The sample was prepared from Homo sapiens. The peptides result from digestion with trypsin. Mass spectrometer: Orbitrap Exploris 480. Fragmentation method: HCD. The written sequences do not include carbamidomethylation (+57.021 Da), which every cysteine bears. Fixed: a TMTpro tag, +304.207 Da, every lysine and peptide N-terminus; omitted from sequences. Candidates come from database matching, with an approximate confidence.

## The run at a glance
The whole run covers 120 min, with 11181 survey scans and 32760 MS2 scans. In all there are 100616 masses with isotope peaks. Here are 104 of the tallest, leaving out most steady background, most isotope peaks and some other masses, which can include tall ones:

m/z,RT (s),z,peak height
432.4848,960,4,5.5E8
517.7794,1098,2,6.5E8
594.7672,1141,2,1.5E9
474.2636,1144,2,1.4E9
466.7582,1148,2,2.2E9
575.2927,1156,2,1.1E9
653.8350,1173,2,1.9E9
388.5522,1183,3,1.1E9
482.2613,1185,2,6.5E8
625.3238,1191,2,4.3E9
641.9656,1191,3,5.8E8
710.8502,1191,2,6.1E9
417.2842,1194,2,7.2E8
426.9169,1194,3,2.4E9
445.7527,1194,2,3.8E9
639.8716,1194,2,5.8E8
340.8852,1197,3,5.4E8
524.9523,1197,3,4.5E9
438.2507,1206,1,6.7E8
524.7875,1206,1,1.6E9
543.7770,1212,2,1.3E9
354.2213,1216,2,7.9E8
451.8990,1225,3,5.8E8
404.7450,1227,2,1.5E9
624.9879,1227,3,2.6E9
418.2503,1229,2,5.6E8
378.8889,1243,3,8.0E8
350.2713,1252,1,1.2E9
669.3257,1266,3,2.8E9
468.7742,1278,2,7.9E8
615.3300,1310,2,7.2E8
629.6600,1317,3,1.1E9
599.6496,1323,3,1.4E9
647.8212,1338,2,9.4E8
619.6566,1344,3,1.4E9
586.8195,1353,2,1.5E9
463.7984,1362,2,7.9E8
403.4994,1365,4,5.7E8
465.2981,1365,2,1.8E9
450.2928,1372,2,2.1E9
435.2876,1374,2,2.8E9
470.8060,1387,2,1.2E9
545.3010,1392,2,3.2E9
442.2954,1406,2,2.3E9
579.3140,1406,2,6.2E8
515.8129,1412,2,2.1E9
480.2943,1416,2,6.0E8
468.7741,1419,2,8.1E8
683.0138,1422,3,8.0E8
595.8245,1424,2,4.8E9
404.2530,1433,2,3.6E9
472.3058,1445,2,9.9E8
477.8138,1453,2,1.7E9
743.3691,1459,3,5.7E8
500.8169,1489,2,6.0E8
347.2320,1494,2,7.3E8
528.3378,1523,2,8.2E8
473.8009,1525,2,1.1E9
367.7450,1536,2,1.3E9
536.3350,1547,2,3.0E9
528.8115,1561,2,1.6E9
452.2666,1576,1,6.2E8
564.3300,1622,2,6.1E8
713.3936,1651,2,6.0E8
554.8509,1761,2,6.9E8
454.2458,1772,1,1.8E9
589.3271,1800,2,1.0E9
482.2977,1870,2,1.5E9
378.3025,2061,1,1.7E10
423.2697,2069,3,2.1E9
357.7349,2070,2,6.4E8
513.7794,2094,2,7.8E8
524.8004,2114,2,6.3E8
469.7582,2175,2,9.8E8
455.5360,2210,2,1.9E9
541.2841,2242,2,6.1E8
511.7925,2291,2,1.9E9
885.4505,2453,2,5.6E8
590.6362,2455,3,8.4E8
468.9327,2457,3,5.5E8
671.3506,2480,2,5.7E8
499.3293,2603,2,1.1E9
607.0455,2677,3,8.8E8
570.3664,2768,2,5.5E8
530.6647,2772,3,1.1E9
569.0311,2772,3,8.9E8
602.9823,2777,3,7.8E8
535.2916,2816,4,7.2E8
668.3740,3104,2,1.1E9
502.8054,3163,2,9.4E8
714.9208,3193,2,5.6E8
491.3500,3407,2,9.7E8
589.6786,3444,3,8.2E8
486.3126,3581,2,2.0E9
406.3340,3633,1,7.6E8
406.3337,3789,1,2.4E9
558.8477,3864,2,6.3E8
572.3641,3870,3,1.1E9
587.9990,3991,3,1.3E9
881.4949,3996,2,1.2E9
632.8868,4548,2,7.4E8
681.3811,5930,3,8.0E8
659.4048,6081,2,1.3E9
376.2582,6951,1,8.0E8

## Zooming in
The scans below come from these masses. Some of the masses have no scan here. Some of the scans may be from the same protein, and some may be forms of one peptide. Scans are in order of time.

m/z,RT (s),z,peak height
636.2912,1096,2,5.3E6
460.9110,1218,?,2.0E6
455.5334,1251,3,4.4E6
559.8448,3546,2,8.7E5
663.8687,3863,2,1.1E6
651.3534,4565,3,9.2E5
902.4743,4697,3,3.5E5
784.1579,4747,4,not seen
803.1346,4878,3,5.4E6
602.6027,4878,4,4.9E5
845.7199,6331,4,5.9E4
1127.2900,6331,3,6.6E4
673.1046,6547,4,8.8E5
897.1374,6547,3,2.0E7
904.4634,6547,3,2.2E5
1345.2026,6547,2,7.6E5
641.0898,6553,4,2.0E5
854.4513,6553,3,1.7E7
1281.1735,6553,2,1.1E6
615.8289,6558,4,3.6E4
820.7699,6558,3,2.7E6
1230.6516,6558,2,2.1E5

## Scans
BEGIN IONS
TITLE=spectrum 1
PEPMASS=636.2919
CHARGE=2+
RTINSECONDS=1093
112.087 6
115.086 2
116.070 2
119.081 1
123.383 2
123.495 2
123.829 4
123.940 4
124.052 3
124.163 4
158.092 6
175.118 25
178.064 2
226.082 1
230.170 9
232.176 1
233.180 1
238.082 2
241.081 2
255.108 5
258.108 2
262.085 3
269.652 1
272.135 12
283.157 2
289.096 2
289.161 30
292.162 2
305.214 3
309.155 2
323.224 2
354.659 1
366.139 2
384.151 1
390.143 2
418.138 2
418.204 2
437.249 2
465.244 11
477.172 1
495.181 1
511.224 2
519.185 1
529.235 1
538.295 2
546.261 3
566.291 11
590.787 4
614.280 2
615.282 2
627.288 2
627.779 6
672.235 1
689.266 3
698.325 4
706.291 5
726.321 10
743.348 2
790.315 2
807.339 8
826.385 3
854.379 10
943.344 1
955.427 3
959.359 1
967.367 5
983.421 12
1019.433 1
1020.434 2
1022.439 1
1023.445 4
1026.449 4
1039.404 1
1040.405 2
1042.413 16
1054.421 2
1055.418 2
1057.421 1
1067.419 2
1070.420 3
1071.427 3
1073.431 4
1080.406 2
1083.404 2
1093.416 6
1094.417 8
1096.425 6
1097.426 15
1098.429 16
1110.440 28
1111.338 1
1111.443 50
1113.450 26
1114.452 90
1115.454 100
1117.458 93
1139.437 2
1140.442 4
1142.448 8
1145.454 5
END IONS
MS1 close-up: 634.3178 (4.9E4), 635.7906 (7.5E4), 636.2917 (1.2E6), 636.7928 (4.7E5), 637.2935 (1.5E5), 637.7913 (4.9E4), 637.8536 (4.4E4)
Ranking: {"CTCQENR": 0.99}
Source protein: Tubulointerstitial nephritis antigen-like (TINAGL1, Q9GZM7)
Marked peaks:
- 112.087: Imm-R-NH3
- 158.092: y1-NH3
- 175.118: y1
- 272.135: y2-NH3
- 289.161: y2
- 305.214: whole tag
- 390.143: int. TCQ
- 418.138: int. CQE
- 418.204: y3
- 437.249: a1
- 465.244: b1
- 519.185: int. TCQE
- 529.235: y4-NH3
- 538.295: a2
- 546.261: y4
- 566.291: b2
- 627.288: prec-H2O^2
- 627.779: prec-NH3^2
- 689.266: y5-NH3
- 698.325: a3
- 706.291: y5
- 726.321: b3
- 790.315: y6-NH3
- 807.339: y6
- 826.385: a4
- 854.379: b4
- 955.427: a5
- 983.421: b5

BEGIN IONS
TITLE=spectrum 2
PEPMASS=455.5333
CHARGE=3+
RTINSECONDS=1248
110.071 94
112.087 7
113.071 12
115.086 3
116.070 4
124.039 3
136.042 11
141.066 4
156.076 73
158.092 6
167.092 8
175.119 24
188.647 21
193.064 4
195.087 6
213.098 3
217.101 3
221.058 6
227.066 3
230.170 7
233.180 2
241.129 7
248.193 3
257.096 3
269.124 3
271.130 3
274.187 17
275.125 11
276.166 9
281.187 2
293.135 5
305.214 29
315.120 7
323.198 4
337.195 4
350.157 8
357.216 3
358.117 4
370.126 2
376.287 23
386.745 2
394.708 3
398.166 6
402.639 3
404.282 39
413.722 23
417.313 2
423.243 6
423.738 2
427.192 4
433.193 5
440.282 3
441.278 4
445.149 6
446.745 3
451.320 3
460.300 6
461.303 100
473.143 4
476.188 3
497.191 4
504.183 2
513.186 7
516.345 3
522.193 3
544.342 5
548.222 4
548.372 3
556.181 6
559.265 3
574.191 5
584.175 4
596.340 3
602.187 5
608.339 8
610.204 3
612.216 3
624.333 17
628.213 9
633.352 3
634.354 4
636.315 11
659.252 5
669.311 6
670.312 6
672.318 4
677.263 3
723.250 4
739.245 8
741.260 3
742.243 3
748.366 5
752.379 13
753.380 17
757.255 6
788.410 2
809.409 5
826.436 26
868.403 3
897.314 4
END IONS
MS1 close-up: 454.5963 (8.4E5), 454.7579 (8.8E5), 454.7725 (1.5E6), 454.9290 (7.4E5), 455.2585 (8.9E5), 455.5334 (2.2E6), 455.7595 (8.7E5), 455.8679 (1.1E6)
Ranking: {"VGM[+31.9898]EDM[+15.9949]GHH": 0.90}
Source protein: Tubulointerstitial nephritis antigen-like (TINAGL1, Q9GZM7)
Marked peaks:
- 110.071: Imm-H
- 156.076: y1
- 167.092: int. GH-CO
- 193.064: int. GM[+31.9898]-CO
- 195.087: int. GH
- 221.058: int. GM[+31.9898]
- 275.125: y2-H2O
- 293.135: y2
- 305.214: whole tag
- 350.157: y3
- 376.287: a1
- 404.282: b1
- 433.193: y4-CH4SO
- 461.303: b2
- 497.191: y4
- 548.222: y5-CH4SO
- 596.340: a3
- 612.216: y5
- 624.333: b3
- 677.263: y6-CH4SO
- 723.250: y6-H2O
- 741.260: y6
- 753.380: b4
- 868.403: b5
- 897.314: y8-CH4SO

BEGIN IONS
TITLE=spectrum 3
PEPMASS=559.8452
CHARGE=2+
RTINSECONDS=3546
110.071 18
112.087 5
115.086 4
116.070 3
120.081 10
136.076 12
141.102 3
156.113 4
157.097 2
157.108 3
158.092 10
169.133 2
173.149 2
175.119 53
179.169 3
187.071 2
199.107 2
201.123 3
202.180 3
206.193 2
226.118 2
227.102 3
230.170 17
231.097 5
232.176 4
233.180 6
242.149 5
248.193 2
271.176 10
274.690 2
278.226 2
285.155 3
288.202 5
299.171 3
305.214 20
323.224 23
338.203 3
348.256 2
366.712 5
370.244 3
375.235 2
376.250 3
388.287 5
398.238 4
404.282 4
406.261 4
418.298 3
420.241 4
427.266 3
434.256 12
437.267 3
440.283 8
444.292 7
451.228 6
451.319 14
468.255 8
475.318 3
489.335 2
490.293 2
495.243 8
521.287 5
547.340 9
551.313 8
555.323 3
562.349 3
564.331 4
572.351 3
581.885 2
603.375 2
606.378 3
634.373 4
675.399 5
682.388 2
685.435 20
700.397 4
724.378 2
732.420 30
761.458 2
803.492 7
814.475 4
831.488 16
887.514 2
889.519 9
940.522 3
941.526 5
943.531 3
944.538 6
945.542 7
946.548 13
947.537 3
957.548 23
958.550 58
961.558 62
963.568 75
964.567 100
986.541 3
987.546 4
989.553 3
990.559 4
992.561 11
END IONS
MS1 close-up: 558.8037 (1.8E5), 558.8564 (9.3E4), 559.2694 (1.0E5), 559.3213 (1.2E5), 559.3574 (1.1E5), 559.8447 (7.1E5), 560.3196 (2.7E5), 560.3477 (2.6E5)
Ranking: {"ELQGVLR": 0.99}
Source protein: Plakophilin-1 (PKP1, Q13835) (or a close relative)
Marked peaks:
- 112.087: Imm-R-NH3
- 157.108: y1-H2O
- 158.092: y1-NH3
- 175.119: y1
- 271.176: y2-NH3
- 285.155: int. QGV
- 288.202: y2
- 299.171: int. LQG
- 305.214: whole tag
- 370.244: y3-NH3
- 398.238: int. LQGV
- 406.261: a1
- 427.266: y4-NH3
- 434.256: b1
- 444.292: y4
- 547.340: b2
- 555.323: y5-NH3
- 572.351: y5
- 675.399: b3
- 685.435: y6
- 732.420: b4
- 803.492: a5
- 831.488: b5

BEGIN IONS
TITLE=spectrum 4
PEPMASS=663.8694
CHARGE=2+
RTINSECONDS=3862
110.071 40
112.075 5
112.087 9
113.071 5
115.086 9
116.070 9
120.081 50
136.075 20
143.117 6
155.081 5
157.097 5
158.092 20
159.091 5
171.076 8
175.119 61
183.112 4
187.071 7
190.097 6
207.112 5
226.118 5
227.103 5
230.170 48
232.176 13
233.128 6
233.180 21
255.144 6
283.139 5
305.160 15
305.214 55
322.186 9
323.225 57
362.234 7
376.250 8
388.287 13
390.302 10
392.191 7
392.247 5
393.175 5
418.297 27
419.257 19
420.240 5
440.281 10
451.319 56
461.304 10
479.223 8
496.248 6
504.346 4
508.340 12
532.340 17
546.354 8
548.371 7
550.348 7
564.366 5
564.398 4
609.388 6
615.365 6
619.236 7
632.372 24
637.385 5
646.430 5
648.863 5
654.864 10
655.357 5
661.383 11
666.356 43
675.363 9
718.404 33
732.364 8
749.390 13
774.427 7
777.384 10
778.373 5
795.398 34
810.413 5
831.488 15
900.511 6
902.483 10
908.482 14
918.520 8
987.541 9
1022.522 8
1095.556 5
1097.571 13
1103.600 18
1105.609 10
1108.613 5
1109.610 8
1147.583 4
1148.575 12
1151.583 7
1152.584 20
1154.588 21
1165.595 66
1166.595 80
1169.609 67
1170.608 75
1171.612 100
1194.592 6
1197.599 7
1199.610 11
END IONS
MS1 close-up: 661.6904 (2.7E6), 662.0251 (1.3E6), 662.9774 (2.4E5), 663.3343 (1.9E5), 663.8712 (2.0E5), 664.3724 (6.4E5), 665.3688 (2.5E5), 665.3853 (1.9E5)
Ranking: {"NLQ[+0.9840]GISSFR": 0.99}
Source protein: Collagen alpha-2(VI) chain (COL6A2, P12110)
Marked peaks:
- 112.087: Imm-R-NH3
- 120.081: Imm-F
- 158.092: y1-NH3
- 175.119: y1
- 305.160: y2-NH3
- 305.214: whole tag
- 322.186: y2
- 392.191: y3-NH3
- 419.257: b1
- 479.223: y4-NH3
- 496.248: y4
- 504.346: a2
- 532.340: b2
- 654.864: prec-H2O^2
- 655.357: prec-NH3^2
- 661.383: b3
- 666.356: y6
- 718.404: b4
- 777.384: y7-H2O
- 778.373: y7-NH3
- 795.398: y7
- 831.488: b5
- 900.511: b6-H2O
- 908.482: y8
- 918.520: b6
- 987.541: b7-H2O

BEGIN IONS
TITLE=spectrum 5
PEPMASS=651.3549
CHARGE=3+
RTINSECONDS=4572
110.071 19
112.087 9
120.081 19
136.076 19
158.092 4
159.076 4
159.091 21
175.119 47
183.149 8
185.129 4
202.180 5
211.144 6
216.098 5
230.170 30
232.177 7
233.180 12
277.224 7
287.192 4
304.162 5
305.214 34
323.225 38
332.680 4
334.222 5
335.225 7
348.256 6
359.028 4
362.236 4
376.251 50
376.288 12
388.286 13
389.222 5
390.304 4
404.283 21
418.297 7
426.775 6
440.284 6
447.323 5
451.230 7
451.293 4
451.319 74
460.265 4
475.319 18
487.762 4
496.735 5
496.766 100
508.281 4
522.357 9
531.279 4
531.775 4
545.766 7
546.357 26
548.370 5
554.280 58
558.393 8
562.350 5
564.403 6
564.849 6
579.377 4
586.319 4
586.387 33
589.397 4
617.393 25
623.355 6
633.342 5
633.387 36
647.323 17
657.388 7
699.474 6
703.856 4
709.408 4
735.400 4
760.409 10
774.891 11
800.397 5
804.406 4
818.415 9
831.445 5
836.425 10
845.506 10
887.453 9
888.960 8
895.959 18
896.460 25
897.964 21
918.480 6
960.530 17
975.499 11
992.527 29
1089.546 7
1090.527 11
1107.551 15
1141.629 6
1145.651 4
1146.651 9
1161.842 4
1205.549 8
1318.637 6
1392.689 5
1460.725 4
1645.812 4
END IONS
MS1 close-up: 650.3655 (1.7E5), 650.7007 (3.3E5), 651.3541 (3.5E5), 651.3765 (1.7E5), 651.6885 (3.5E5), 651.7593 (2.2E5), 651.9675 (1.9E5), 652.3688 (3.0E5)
Ranking: {"VAAALDDGSALGRFER": 0.99}
Source protein: Thymidine phosphorylase (TYMP, P19971)
Marked peaks:
- 112.087: Imm-R-NH3
- 120.081: Imm-F
- 158.092: y1-NH3
- 159.076: int. SA
- 175.119: y1
- 185.129: int. AL
- 216.098: int. GSA
- 304.162: y2
- 305.214: whole tag
- 332.680: y5^2
- 376.288: a1
- 389.222: y6^2
- 404.283: b1
- 447.323: a2
- 451.230: y3
- 475.319: b2
- 487.762: y9-H2O^2
- 496.766: y9^2
- 545.766: y10-NH3^2
- 546.357: b3
- 554.280: y10^2
- 589.397: a4
- 617.393: b4
- 647.323: y5-NH3
- 703.856: y13^2
- 760.409: y6-NH3
- 774.891: y15^2
- 831.445: y7-NH3
- 845.506: b6
- 918.480: y8-NH3
- 960.530: b7
- 975.499: y9-NH3
- 992.527: y9
- 1089.546: y10-H2O
- 1090.527: y10-NH3
- 1107.551: y10
- 1205.549: y11-NH3
- 1318.637: y12-NH3
- 1460.725: y14-NH3

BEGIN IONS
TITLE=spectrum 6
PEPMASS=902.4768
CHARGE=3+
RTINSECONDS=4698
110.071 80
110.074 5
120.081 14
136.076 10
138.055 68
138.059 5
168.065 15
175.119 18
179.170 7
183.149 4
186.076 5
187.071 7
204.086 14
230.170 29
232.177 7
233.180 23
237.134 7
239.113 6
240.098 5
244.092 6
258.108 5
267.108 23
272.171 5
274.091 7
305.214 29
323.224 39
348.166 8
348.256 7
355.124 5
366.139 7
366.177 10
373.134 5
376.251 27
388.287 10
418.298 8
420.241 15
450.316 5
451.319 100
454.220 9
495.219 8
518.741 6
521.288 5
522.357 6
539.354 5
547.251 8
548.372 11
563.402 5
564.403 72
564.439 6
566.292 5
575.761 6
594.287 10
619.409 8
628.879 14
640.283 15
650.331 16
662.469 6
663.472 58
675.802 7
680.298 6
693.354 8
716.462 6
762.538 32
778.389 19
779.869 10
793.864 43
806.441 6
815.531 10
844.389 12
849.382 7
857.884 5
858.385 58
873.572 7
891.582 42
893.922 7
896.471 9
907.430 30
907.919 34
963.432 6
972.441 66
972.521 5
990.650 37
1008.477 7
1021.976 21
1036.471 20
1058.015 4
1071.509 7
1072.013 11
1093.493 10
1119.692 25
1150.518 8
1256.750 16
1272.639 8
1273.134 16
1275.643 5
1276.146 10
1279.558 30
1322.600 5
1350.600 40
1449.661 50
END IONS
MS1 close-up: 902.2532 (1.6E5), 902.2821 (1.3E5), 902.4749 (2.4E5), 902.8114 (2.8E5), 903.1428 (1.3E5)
Ranking: {"N[+0.9840]TEQEEGGEAVHEVEVVIK": 0.99}
Source protein: Coagulation factor X (F10, P00742)
Marked peaks:
- 110.071: Imm-H
- 187.071: int. EG
- 237.134: int. VH
- 239.113: int. HE-CO
- 240.098: int. EQ-H2O
- 244.092: int. EGG
- 258.108: int. EQ
- 267.108: int. HE
- 305.214: whole tag
- 348.166: int. VHE-H2O
- 366.177: int. VHE
- 373.134: int. EEGG
- 420.241: b1
- 451.319: y1
- 495.219: int. HEVE
- 521.288: b2
- 564.403: y2
- 628.879: y8^2
- 650.331: b3
- 663.472: y3
- 762.538: y4
- 778.389: b4
- 793.864: b12^2
- 849.382: b13-H2O^2
- 858.385: b13^2
- 873.572: y5-H2O
- 891.582: y5
- 896.471: prec-H2O^3
- 907.430: b5
- 907.919: b14^2
- 963.432: b15-H2O^2
- 972.441: b15^2
- 990.650: y6
- 1008.477: a6
- 1021.976: b16^2
- 1036.471: b6
- 1071.509: b17^2
- 1072.013: b17^2 13C
- 1093.493: b7
- 1119.692: y7
- 1150.518: b8
- 1256.750: y8
- 1279.558: b9
- 1322.600: a10
- 1350.600: b10
- 1449.661: b11

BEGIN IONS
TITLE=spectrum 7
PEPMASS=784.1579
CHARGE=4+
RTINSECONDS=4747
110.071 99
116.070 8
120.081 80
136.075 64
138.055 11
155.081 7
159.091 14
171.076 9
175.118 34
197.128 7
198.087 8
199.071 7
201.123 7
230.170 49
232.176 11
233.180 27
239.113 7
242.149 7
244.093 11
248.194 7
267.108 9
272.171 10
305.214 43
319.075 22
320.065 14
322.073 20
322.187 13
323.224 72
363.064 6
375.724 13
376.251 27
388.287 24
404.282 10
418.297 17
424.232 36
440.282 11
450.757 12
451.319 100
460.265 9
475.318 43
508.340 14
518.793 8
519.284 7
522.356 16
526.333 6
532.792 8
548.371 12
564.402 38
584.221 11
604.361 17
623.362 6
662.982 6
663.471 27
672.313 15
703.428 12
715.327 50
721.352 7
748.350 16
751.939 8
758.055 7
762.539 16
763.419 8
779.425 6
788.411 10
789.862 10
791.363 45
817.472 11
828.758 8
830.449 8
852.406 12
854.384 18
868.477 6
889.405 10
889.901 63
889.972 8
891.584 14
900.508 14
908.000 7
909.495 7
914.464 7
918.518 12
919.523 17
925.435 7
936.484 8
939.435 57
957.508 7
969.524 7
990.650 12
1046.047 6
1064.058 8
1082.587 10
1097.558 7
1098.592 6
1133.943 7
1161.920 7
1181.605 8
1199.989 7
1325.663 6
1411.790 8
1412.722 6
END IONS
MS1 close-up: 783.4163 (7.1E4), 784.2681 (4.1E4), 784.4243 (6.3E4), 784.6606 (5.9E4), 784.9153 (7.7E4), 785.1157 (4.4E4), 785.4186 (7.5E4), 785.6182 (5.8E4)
Compared with scan 6, this peptide measures about 428.19 Da heavier. Shared peaks include that scan's y1, y2, y3, y4, y5 and y6.
Ranking: {"VGDRN[+0.9840]TEQ[+0.9840]EEGGEAVHEVEVVIK": 0.98}
Source protein: Coagulation factor X (F10, P00742)
Marked peaks:
- 110.071: Imm-H
- 244.093: int. EGG
- 305.214: whole tag
- 404.282: b1
- 424.232: b5^2
- 451.319: y1
- 564.402: y2
- 663.471: y3
- 672.313: b16^3
- 715.327: b17^3
- 748.350: b18^3
- 762.539: y4
- 789.862: b12^2
- 791.363: b19^3
- 854.384: b13^2
- 889.901: b14^2
- 891.584: y5
- 939.435: b15^2
- 990.650: y6

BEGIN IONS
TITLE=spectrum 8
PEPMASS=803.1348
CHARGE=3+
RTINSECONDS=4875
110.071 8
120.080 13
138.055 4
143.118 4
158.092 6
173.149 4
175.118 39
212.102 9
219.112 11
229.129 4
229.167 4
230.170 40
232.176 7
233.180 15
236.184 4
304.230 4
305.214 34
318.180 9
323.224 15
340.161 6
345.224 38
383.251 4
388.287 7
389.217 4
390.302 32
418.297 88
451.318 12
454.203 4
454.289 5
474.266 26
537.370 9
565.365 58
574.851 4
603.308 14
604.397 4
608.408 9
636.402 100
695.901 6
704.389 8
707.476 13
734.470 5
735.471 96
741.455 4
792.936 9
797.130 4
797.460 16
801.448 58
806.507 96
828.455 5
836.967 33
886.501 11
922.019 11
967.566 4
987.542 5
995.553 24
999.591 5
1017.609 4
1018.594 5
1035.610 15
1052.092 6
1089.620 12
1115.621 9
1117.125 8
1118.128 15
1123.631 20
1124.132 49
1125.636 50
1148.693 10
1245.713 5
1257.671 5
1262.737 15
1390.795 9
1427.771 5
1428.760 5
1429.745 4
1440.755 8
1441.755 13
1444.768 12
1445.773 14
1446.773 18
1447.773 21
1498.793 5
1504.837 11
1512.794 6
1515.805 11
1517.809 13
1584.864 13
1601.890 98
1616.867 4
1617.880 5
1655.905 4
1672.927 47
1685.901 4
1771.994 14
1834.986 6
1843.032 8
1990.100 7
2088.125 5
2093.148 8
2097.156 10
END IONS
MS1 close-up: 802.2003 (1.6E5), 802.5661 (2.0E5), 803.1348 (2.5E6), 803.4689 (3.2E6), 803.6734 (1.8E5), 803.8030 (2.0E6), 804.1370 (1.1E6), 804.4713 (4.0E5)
Ranking: {"LFAVAPNQNLKEQ[+0.9840]GLR": 0.99}
Source protein: Collagen alpha-2(VI) chain (COL6A2, P12110)
Marked peaks:
- 120.080: Imm-F
- 158.092: y1-NH3
- 175.118: y1
- 212.102: int. PN
- 219.112: int. FA
- 305.214: whole tag
- 318.180: int. FAV
- 340.161: int. PNQ
- 345.224: y3
- 389.217: int. FAVA
- 390.302: a1
- 418.297: b1
- 454.203: int. PNQN
- 474.266: y4
- 537.370: a2
- 565.365: b2
- 574.851: y7^2
- 603.308: y5
- 608.408: a3
- 636.402: b3
- 695.901: y9^2
- 707.476: a4
- 735.471: b4
- 792.936: y11-NH3^2
- 797.130: prec-H2O^3
- 797.460: prec-NH3^3
- 801.448: y11^2
- 806.507: b5
- 828.455: y12-NH3^2
- 836.967: y12^2
- 886.501: y13^2
- 922.019: y14^2
- 967.566: b12^2
- 995.553: y15^2
- 999.591: b7-H2O
- 1017.609: b7
- 1035.610: y6
- 1052.092: b14-NH3^2
- 1148.693: y7
- 1245.713: y8-NH3
- 1262.737: y8
- 1390.795: y9
- 1504.837: y10
- 1584.864: y11-NH3
- 1601.890: y11
- 1655.905: y12-NH3
- 1672.927: y12
- 1771.994: y13
- 1843.032: y14
- 1990.100: y15

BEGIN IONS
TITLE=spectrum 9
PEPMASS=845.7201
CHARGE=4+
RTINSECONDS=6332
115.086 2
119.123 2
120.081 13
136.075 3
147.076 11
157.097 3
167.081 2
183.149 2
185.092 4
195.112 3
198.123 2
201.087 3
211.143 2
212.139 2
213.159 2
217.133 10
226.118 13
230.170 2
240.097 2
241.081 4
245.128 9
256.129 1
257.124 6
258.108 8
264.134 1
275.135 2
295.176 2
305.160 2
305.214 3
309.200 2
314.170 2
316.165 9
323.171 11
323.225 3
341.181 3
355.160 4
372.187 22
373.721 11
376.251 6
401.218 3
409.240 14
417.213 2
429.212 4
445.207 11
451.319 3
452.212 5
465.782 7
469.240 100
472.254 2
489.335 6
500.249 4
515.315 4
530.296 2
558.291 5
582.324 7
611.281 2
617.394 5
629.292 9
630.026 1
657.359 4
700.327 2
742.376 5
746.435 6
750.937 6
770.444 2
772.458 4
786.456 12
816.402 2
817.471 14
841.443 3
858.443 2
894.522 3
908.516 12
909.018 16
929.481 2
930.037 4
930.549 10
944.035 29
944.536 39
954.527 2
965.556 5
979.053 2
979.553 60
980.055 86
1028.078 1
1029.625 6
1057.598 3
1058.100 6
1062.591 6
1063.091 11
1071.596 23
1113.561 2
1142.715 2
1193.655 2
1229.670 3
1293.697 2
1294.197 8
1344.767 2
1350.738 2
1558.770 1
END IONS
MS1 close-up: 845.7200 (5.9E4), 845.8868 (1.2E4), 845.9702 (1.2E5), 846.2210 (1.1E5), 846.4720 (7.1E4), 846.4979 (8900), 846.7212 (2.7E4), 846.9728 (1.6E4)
Ranking: {"ALQEALVLSDRAPFAAPSPFAELVLPPQQ": 0.99}
Source protein: Thymidine phosphorylase (TYMP, P19971)
Marked peaks:
- 120.081: Imm-F
- 147.076: y1
- 157.097: int. PS-CO
- 167.081: int. PS-H2O
- 183.149: int. LP-CO
- 185.092: int. PS
- 195.112: int. PP
- 198.123: int. PQ-CO
- 201.087: int. EA
- 211.143: int. LP
- 213.159: int. LV
- 217.133: int. PF-CO
- 226.118: int. PQ
- 245.128: int. PF
- 256.129: int. APS
- 257.124: y2-H2O
- 258.108: y2-NH3
- 275.135: y2
- 305.214: whole tag
- 314.170: int. EAL
- 316.165: int. APF
- 323.171: int. PPQ
- 355.160: y3-NH3
- 372.187: y3
- 376.251: b1
- 429.212: int. PSPF
- 445.207: int. PFAE
- 452.212: y4-NH3
- 469.240: y4
- 472.254: int. LSDR
- 489.335: b2
- 500.249: int. PSPFA
- 558.291: int. PFAEL
- 582.324: y5
- 617.394: b3
- 629.292: int. PSPFAE
- 657.359: int. PFAELV
- 746.435: b4
- 750.937: b11^2
- 786.456: b12^2
- 817.471: b5
- 908.516: b14^2
- 909.018: b14^2 13C
- 930.549: b6
- 944.035: b15^2
- 944.536: b15^2 13C
- 979.553: b16^2
- 980.055: b16^2 13C
- 1028.078: b17^2
- 1029.625: b7
- 1062.591: b18-H2O^2
- 1063.091: b18-NH3^2
- 1071.596: b18^2
- 1142.715: b8
- 1193.655: b20^2
- 1293.697: b22^2
- 1344.767: b10

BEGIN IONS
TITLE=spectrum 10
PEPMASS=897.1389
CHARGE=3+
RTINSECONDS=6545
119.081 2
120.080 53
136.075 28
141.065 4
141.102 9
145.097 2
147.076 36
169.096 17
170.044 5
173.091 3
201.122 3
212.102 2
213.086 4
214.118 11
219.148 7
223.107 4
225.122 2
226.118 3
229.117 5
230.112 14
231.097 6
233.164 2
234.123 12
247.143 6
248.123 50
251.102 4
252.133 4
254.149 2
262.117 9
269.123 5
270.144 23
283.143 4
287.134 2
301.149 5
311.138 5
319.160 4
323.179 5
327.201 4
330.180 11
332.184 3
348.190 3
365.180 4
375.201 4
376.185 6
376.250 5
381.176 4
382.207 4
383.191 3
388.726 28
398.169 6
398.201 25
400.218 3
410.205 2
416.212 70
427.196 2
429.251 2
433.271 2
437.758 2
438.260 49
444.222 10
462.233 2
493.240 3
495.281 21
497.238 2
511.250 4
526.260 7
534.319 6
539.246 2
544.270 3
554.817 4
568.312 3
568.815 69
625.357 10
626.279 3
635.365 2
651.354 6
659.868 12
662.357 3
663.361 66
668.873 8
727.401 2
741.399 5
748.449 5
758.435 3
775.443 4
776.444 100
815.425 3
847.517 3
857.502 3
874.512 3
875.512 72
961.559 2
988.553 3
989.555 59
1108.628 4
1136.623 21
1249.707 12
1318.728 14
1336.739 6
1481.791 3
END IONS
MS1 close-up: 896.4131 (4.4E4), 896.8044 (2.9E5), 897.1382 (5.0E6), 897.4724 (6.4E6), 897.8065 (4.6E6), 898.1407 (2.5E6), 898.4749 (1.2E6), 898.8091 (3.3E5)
Ranking: {"AGTELVNFLSYFVELGTQPATQ": 0.99}
Source protein: Apolipoprotein A-II (APOA2, P02652)
Marked peaks:
- 120.080: Imm-F
- 136.075: Imm-Y
- 141.102: int. PA-CO
- 145.097: int. AT-CO
- 147.076: y1
- 169.096: int. PA
- 173.091: int. AT
- 201.122: int. LS
- 214.118: int. VN
- 219.148: int. FV-CO
- 223.107: int. SY-CO
- 226.118: int. QP
- 229.117: int. VE
- 230.112: y2-H2O
- 231.097: y2-NH3
- 234.123: int. NF-CO
- 247.143: int. FV
- 248.123: y2
- 251.102: int. SY
- 252.133: int. PAT-H2O
- 262.117: int. NF
- 269.123: int. GTQ-H2O
- 270.144: int. PAT
- 283.143: int. YF-CO
- 287.134: int. GTQ
- 301.149: y3-H2O
- 311.138: int. YF
- 319.160: y3
- 327.201: int. LVN
- 330.180: int. FLS-H2O
- 348.190: int. FLS
- 375.201: int. NFL
- 376.185: int. FVE
- 376.250: b1
- 398.169: int. SYF
- 398.201: y4-H2O
- 400.218: int. LGTQ
- 410.205: int. YFV
- 416.212: y4
- 433.271: b2
- 462.233: int. NFLS
- 497.238: int. SYFV
- 511.250: int. FLSY
- 526.260: y5-H2O
- 534.319: b3
- 539.246: int. YFVE
- 544.270: y5
- 635.365: a4
- 663.361: b4
- 748.449: a5
- 758.435: b5-H2O
- 776.444: b5
- 815.425: y8
- 847.517: a6
- 857.502: b6-H2O
- 875.512: b6
- 961.559: a7
- 989.555: b7
- 1108.628: a8
- 1136.623: b8
- 1249.707: b9
- 1318.728: b10-H2O
- 1336.739: b10
- 1481.791: b11-H2O

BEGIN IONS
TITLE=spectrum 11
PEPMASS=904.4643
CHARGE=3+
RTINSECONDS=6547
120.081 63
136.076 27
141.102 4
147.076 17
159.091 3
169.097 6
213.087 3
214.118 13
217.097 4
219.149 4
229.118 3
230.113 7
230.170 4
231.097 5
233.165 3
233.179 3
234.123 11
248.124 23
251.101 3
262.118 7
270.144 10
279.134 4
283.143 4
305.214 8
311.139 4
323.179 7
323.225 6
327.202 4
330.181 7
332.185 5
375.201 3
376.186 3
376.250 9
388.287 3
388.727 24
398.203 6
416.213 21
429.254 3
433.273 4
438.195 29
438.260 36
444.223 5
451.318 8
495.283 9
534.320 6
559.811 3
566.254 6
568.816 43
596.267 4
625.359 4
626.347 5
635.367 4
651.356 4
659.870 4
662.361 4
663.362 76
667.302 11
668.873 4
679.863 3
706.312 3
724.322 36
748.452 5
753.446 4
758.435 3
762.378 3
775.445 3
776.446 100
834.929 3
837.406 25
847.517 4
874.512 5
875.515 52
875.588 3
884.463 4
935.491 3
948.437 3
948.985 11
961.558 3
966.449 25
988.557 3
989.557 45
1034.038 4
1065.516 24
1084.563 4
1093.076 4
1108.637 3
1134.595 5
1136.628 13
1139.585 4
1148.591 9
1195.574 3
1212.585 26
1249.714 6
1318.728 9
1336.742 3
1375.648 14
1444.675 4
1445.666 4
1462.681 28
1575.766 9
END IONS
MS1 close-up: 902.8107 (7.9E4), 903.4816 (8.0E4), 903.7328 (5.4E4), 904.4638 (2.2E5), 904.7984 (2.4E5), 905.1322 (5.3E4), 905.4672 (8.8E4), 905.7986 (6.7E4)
Ranking: no reliable match

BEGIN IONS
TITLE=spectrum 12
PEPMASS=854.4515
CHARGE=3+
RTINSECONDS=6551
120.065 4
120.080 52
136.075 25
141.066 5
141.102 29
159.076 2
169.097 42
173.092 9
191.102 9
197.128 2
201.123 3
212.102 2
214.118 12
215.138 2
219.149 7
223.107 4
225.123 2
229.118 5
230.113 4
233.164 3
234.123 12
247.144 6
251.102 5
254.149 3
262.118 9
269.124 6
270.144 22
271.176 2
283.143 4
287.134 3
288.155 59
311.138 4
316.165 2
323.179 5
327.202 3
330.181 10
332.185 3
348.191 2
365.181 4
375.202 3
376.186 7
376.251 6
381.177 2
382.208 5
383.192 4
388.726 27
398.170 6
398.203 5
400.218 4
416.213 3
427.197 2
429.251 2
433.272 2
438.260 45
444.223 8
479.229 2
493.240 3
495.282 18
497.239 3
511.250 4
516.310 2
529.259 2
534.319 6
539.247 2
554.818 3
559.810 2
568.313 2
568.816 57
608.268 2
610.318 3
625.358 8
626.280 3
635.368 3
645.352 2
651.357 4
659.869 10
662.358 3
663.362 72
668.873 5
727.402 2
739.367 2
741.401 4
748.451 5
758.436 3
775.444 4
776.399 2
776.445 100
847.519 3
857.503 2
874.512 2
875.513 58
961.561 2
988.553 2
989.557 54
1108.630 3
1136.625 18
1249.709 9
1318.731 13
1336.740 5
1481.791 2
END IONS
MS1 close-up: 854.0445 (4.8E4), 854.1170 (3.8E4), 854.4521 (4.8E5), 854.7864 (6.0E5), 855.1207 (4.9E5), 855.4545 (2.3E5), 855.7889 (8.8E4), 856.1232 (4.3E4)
Relative to scan 10, this peptide measures about 128.06 Da lighter. The peaks in common include that scan's b3, b4, b5, b6, b7, b8, b9 and b10. Moved by the same mass: that scan's y2 to 120.065 (y1 here), y3 to 191.102 (y2 here), y4 to 288.155 (y3 here), y5 to 416.213 (y4 here).
Ranking: {"AGTELVNFLSYFVELGTQPAT": 0.99}
Source protein: Apolipoprotein A-II (APOA2, P02652)
Marked peaks:
- 120.065: y1
- 120.080: Imm-F
- 136.075: Imm-Y
- 141.066: int. GT-H2O
- 141.102: int. PA-CO
- 159.076: int. GT
- 169.097: int. PA
- 173.092: y2-H2O
- 191.102: y2
- 201.123: int. LS
- 212.102: int. TQ-H2O
- 214.118: int. VN
- 219.149: int. FV-CO
- 223.107: int. SY-CO
- 229.118: int. VE
- 230.113: int. TQ
- 234.123: int. NF-CO
- 247.144: int. FV
- 251.102: int. SY
- 262.118: int. NF
- 269.124: int. GTQ-H2O
- 270.144: y3-H2O
- 283.143: int. YF-CO
- 287.134: int. GTQ
- 288.155: y3
- 311.138: int. YF
- 327.202: int. LVN
- 330.181: int. FLS-H2O
- 348.191: int. FLS
- 375.202: int. NFL
- 376.186: int. FVE
- 376.251: b1
- 398.170: int. SYF
- 398.203: y4-H2O
- 400.218: int. LGTQ
- 416.213: y4
- 433.272: b2
- 497.239: int. SYFV
- 511.250: int. FLSY
- 516.310: b3-H2O
- 534.319: b3
- 539.247: int. YFVE
- 635.368: a4
- 645.352: b4-H2O
- 663.362: b4
- 748.451: a5
- 758.436: b5-H2O
- 776.445: b5
- 847.519: a6
- 857.503: b6-H2O
- 875.513: b6
- 961.561: a7
- 989.557: b7
- 1108.630: a8
- 1136.625: b8
- 1249.709: b9
- 1318.731: b10-H2O
- 1336.740: b10
- 1481.791: b11-H2O

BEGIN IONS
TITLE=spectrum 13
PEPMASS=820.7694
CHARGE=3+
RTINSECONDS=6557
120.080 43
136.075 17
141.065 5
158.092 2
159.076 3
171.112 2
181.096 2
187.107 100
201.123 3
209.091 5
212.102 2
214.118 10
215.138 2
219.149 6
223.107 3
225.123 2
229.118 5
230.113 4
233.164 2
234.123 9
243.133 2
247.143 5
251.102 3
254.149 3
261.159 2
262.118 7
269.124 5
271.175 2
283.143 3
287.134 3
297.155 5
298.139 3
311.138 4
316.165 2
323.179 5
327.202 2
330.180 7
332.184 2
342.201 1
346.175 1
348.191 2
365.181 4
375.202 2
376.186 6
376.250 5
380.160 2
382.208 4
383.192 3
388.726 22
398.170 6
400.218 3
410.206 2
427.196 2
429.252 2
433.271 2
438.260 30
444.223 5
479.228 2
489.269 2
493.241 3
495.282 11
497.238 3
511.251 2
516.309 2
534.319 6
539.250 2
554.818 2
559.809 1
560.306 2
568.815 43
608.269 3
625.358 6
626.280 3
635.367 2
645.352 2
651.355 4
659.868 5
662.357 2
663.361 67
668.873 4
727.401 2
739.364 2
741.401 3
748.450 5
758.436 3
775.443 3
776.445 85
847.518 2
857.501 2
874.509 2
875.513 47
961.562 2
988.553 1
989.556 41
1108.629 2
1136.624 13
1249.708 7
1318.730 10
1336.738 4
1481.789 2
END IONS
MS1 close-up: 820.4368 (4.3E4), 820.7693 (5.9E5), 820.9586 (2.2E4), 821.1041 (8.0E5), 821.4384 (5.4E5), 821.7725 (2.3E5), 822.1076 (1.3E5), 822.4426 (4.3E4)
Against scan 12, this peptide measures about 101.05 Da lighter. Recurring here: scan 12's b3, b4, b5, b6, b7, b8, b9 and b10. Shifted by that mass: scan 12's y3 to 187.107 (y2 here).
Ranking: {"AGTELVNFLSYFVELGTQPA": 0.99}
Source protein: Apolipoprotein A-II (APOA2, P02652)
Marked peaks:
- 120.080: Imm-F
- 136.075: Imm-Y
- 141.065: int. GT-H2O
- 159.076: int. GT
- 171.112: int. LG
- 187.107: y2
- 201.123: int. LS
- 212.102: int. TQ-H2O
- 214.118: int. VN
- 215.138: int. EL-CO
- 219.149: int. FV-CO
- 223.107: int. SY-CO
- 225.123: int. EL-H2O
- 229.118: int. VE
- 230.113: int. TQ
- 233.164: int. FL-CO
- 234.123: int. NF-CO
- 243.133: int. EL
- 247.143: int. FV
- 251.102: int. SY
- 261.159: int. FL
- 262.118: int. NF
- 269.124: int. GTQ-H2O
- 283.143: int. YF-CO
- 287.134: int. GTQ
- 297.155: y3-H2O
- 298.139: y3-NH3
- 311.138: int. YF
- 327.202: int. LVN
- 330.180: int. FLS-H2O
- 342.201: int. ELV
- 348.191: int. FLS
- 375.202: int. NFL
- 376.186: int. FVE
- 376.250: b1
- 380.160: int. SYF-H2O
- 398.170: int. SYF
- 400.218: int. LGTQ
- 410.206: int. YFV
- 433.271: b2
- 489.269: int. FVEL
- 497.238: int. SYFV
- 511.251: int. FLSY
- 516.309: b3-H2O
- 534.319: b3
- 539.250: int. YFVE
- 635.367: a4
- 645.352: b4-H2O
- 663.361: b4
- 748.450: a5
- 758.436: b5-H2O
- 776.445: b5
- 847.518: a6
- 857.501: b6-H2O
- 875.513: b6
- 961.562: a7
- 989.556: b7
- 1108.629: a8
- 1136.624: b8
- 1249.708: b9
- 1318.730: b10-H2O
- 1336.738: b10
- 1481.789: b11-H2O

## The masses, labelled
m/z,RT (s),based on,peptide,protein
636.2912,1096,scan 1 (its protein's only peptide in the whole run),CTCQENR,TINAGL1 (rests on one peptide)
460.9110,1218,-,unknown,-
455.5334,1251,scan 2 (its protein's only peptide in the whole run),VGM[+31.9898]EDM[+15.9949]GHH,TINAGL1 (rests on one peptide)
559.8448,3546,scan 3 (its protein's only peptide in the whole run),ELQGVLR,PKP1 (or a close relative) (rests on one peptide)
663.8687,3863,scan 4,NLQ[+0.9840]GISSFR,COL6A2
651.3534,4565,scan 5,VAAALDDGSALGRFER,TYMP
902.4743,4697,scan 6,N[+0.9840]TEQEEGGEAVHEVEVVIK,F10
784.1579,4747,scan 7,VGDRN[+0.9840]TEQ[+0.9840]EEGGEAVHEVEVVIK,F10
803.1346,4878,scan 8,LFAVAPNQNLKEQ[+0.9840]GLR,COL6A2
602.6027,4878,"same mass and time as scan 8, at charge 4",LFAVAPNQNLKEQ[+0.9840]GLR,COL6A2
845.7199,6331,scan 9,ALQEALVLSDRAPFAAPSPFAELVLPPQQ,TYMP
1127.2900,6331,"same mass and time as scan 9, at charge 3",ALQEALVLSDRAPFAAPSPFAELVLPPQQ,TYMP
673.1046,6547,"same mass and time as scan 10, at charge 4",AGTELVNFLSYFVELGTQPATQ,APOA2
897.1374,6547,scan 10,AGTELVNFLSYFVELGTQPATQ,APOA2
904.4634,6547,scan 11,unknown,-
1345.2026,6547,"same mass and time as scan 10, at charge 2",AGTELVNFLSYFVELGTQPATQ,APOA2
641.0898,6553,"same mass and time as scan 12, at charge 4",AGTELVNFLSYFVELGTQPAT,APOA2
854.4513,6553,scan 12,AGTELVNFLSYFVELGTQPAT,APOA2
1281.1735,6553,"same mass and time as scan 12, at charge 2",AGTELVNFLSYFVELGTQPAT,APOA2
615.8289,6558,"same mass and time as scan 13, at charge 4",AGTELVNFLSYFVELGTQPA,APOA2
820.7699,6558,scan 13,AGTELVNFLSYFVELGTQPA,APOA2
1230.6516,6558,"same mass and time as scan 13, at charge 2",AGTELVNFLSYFVELGTQPA,APOA2

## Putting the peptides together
- Scans 1 and 2: 2 peptides of Tubulointerstitial nephritis antigen-like (TINAGL1, Q9GZM7). These scans cover residues 125-131 and 459-467 of its 467 residues.
- Scans 4 and 8: 2 peptides of Collagen alpha-2(VI) chain (COL6A2, P12110). These scans cover residues 121-129 and 187-202 of its 1019 residues.
- Scans 5 and 9: 2 peptides of Thymidine phosphorylase (TYMP, P19971). These scans cover residues 330-345 and 454-482 of its 482 residues.
- Scans 6 and 7: 2 peptides of Coagulation factor X (F10, P00742). These scans cover residues 288-310 of its 488 residues.
- Scans 10, 12 and 13: 3 peptides of Apolipoprotein A-II (APOA2, P02652). These scans cover residues 79-100 of its 100 residues.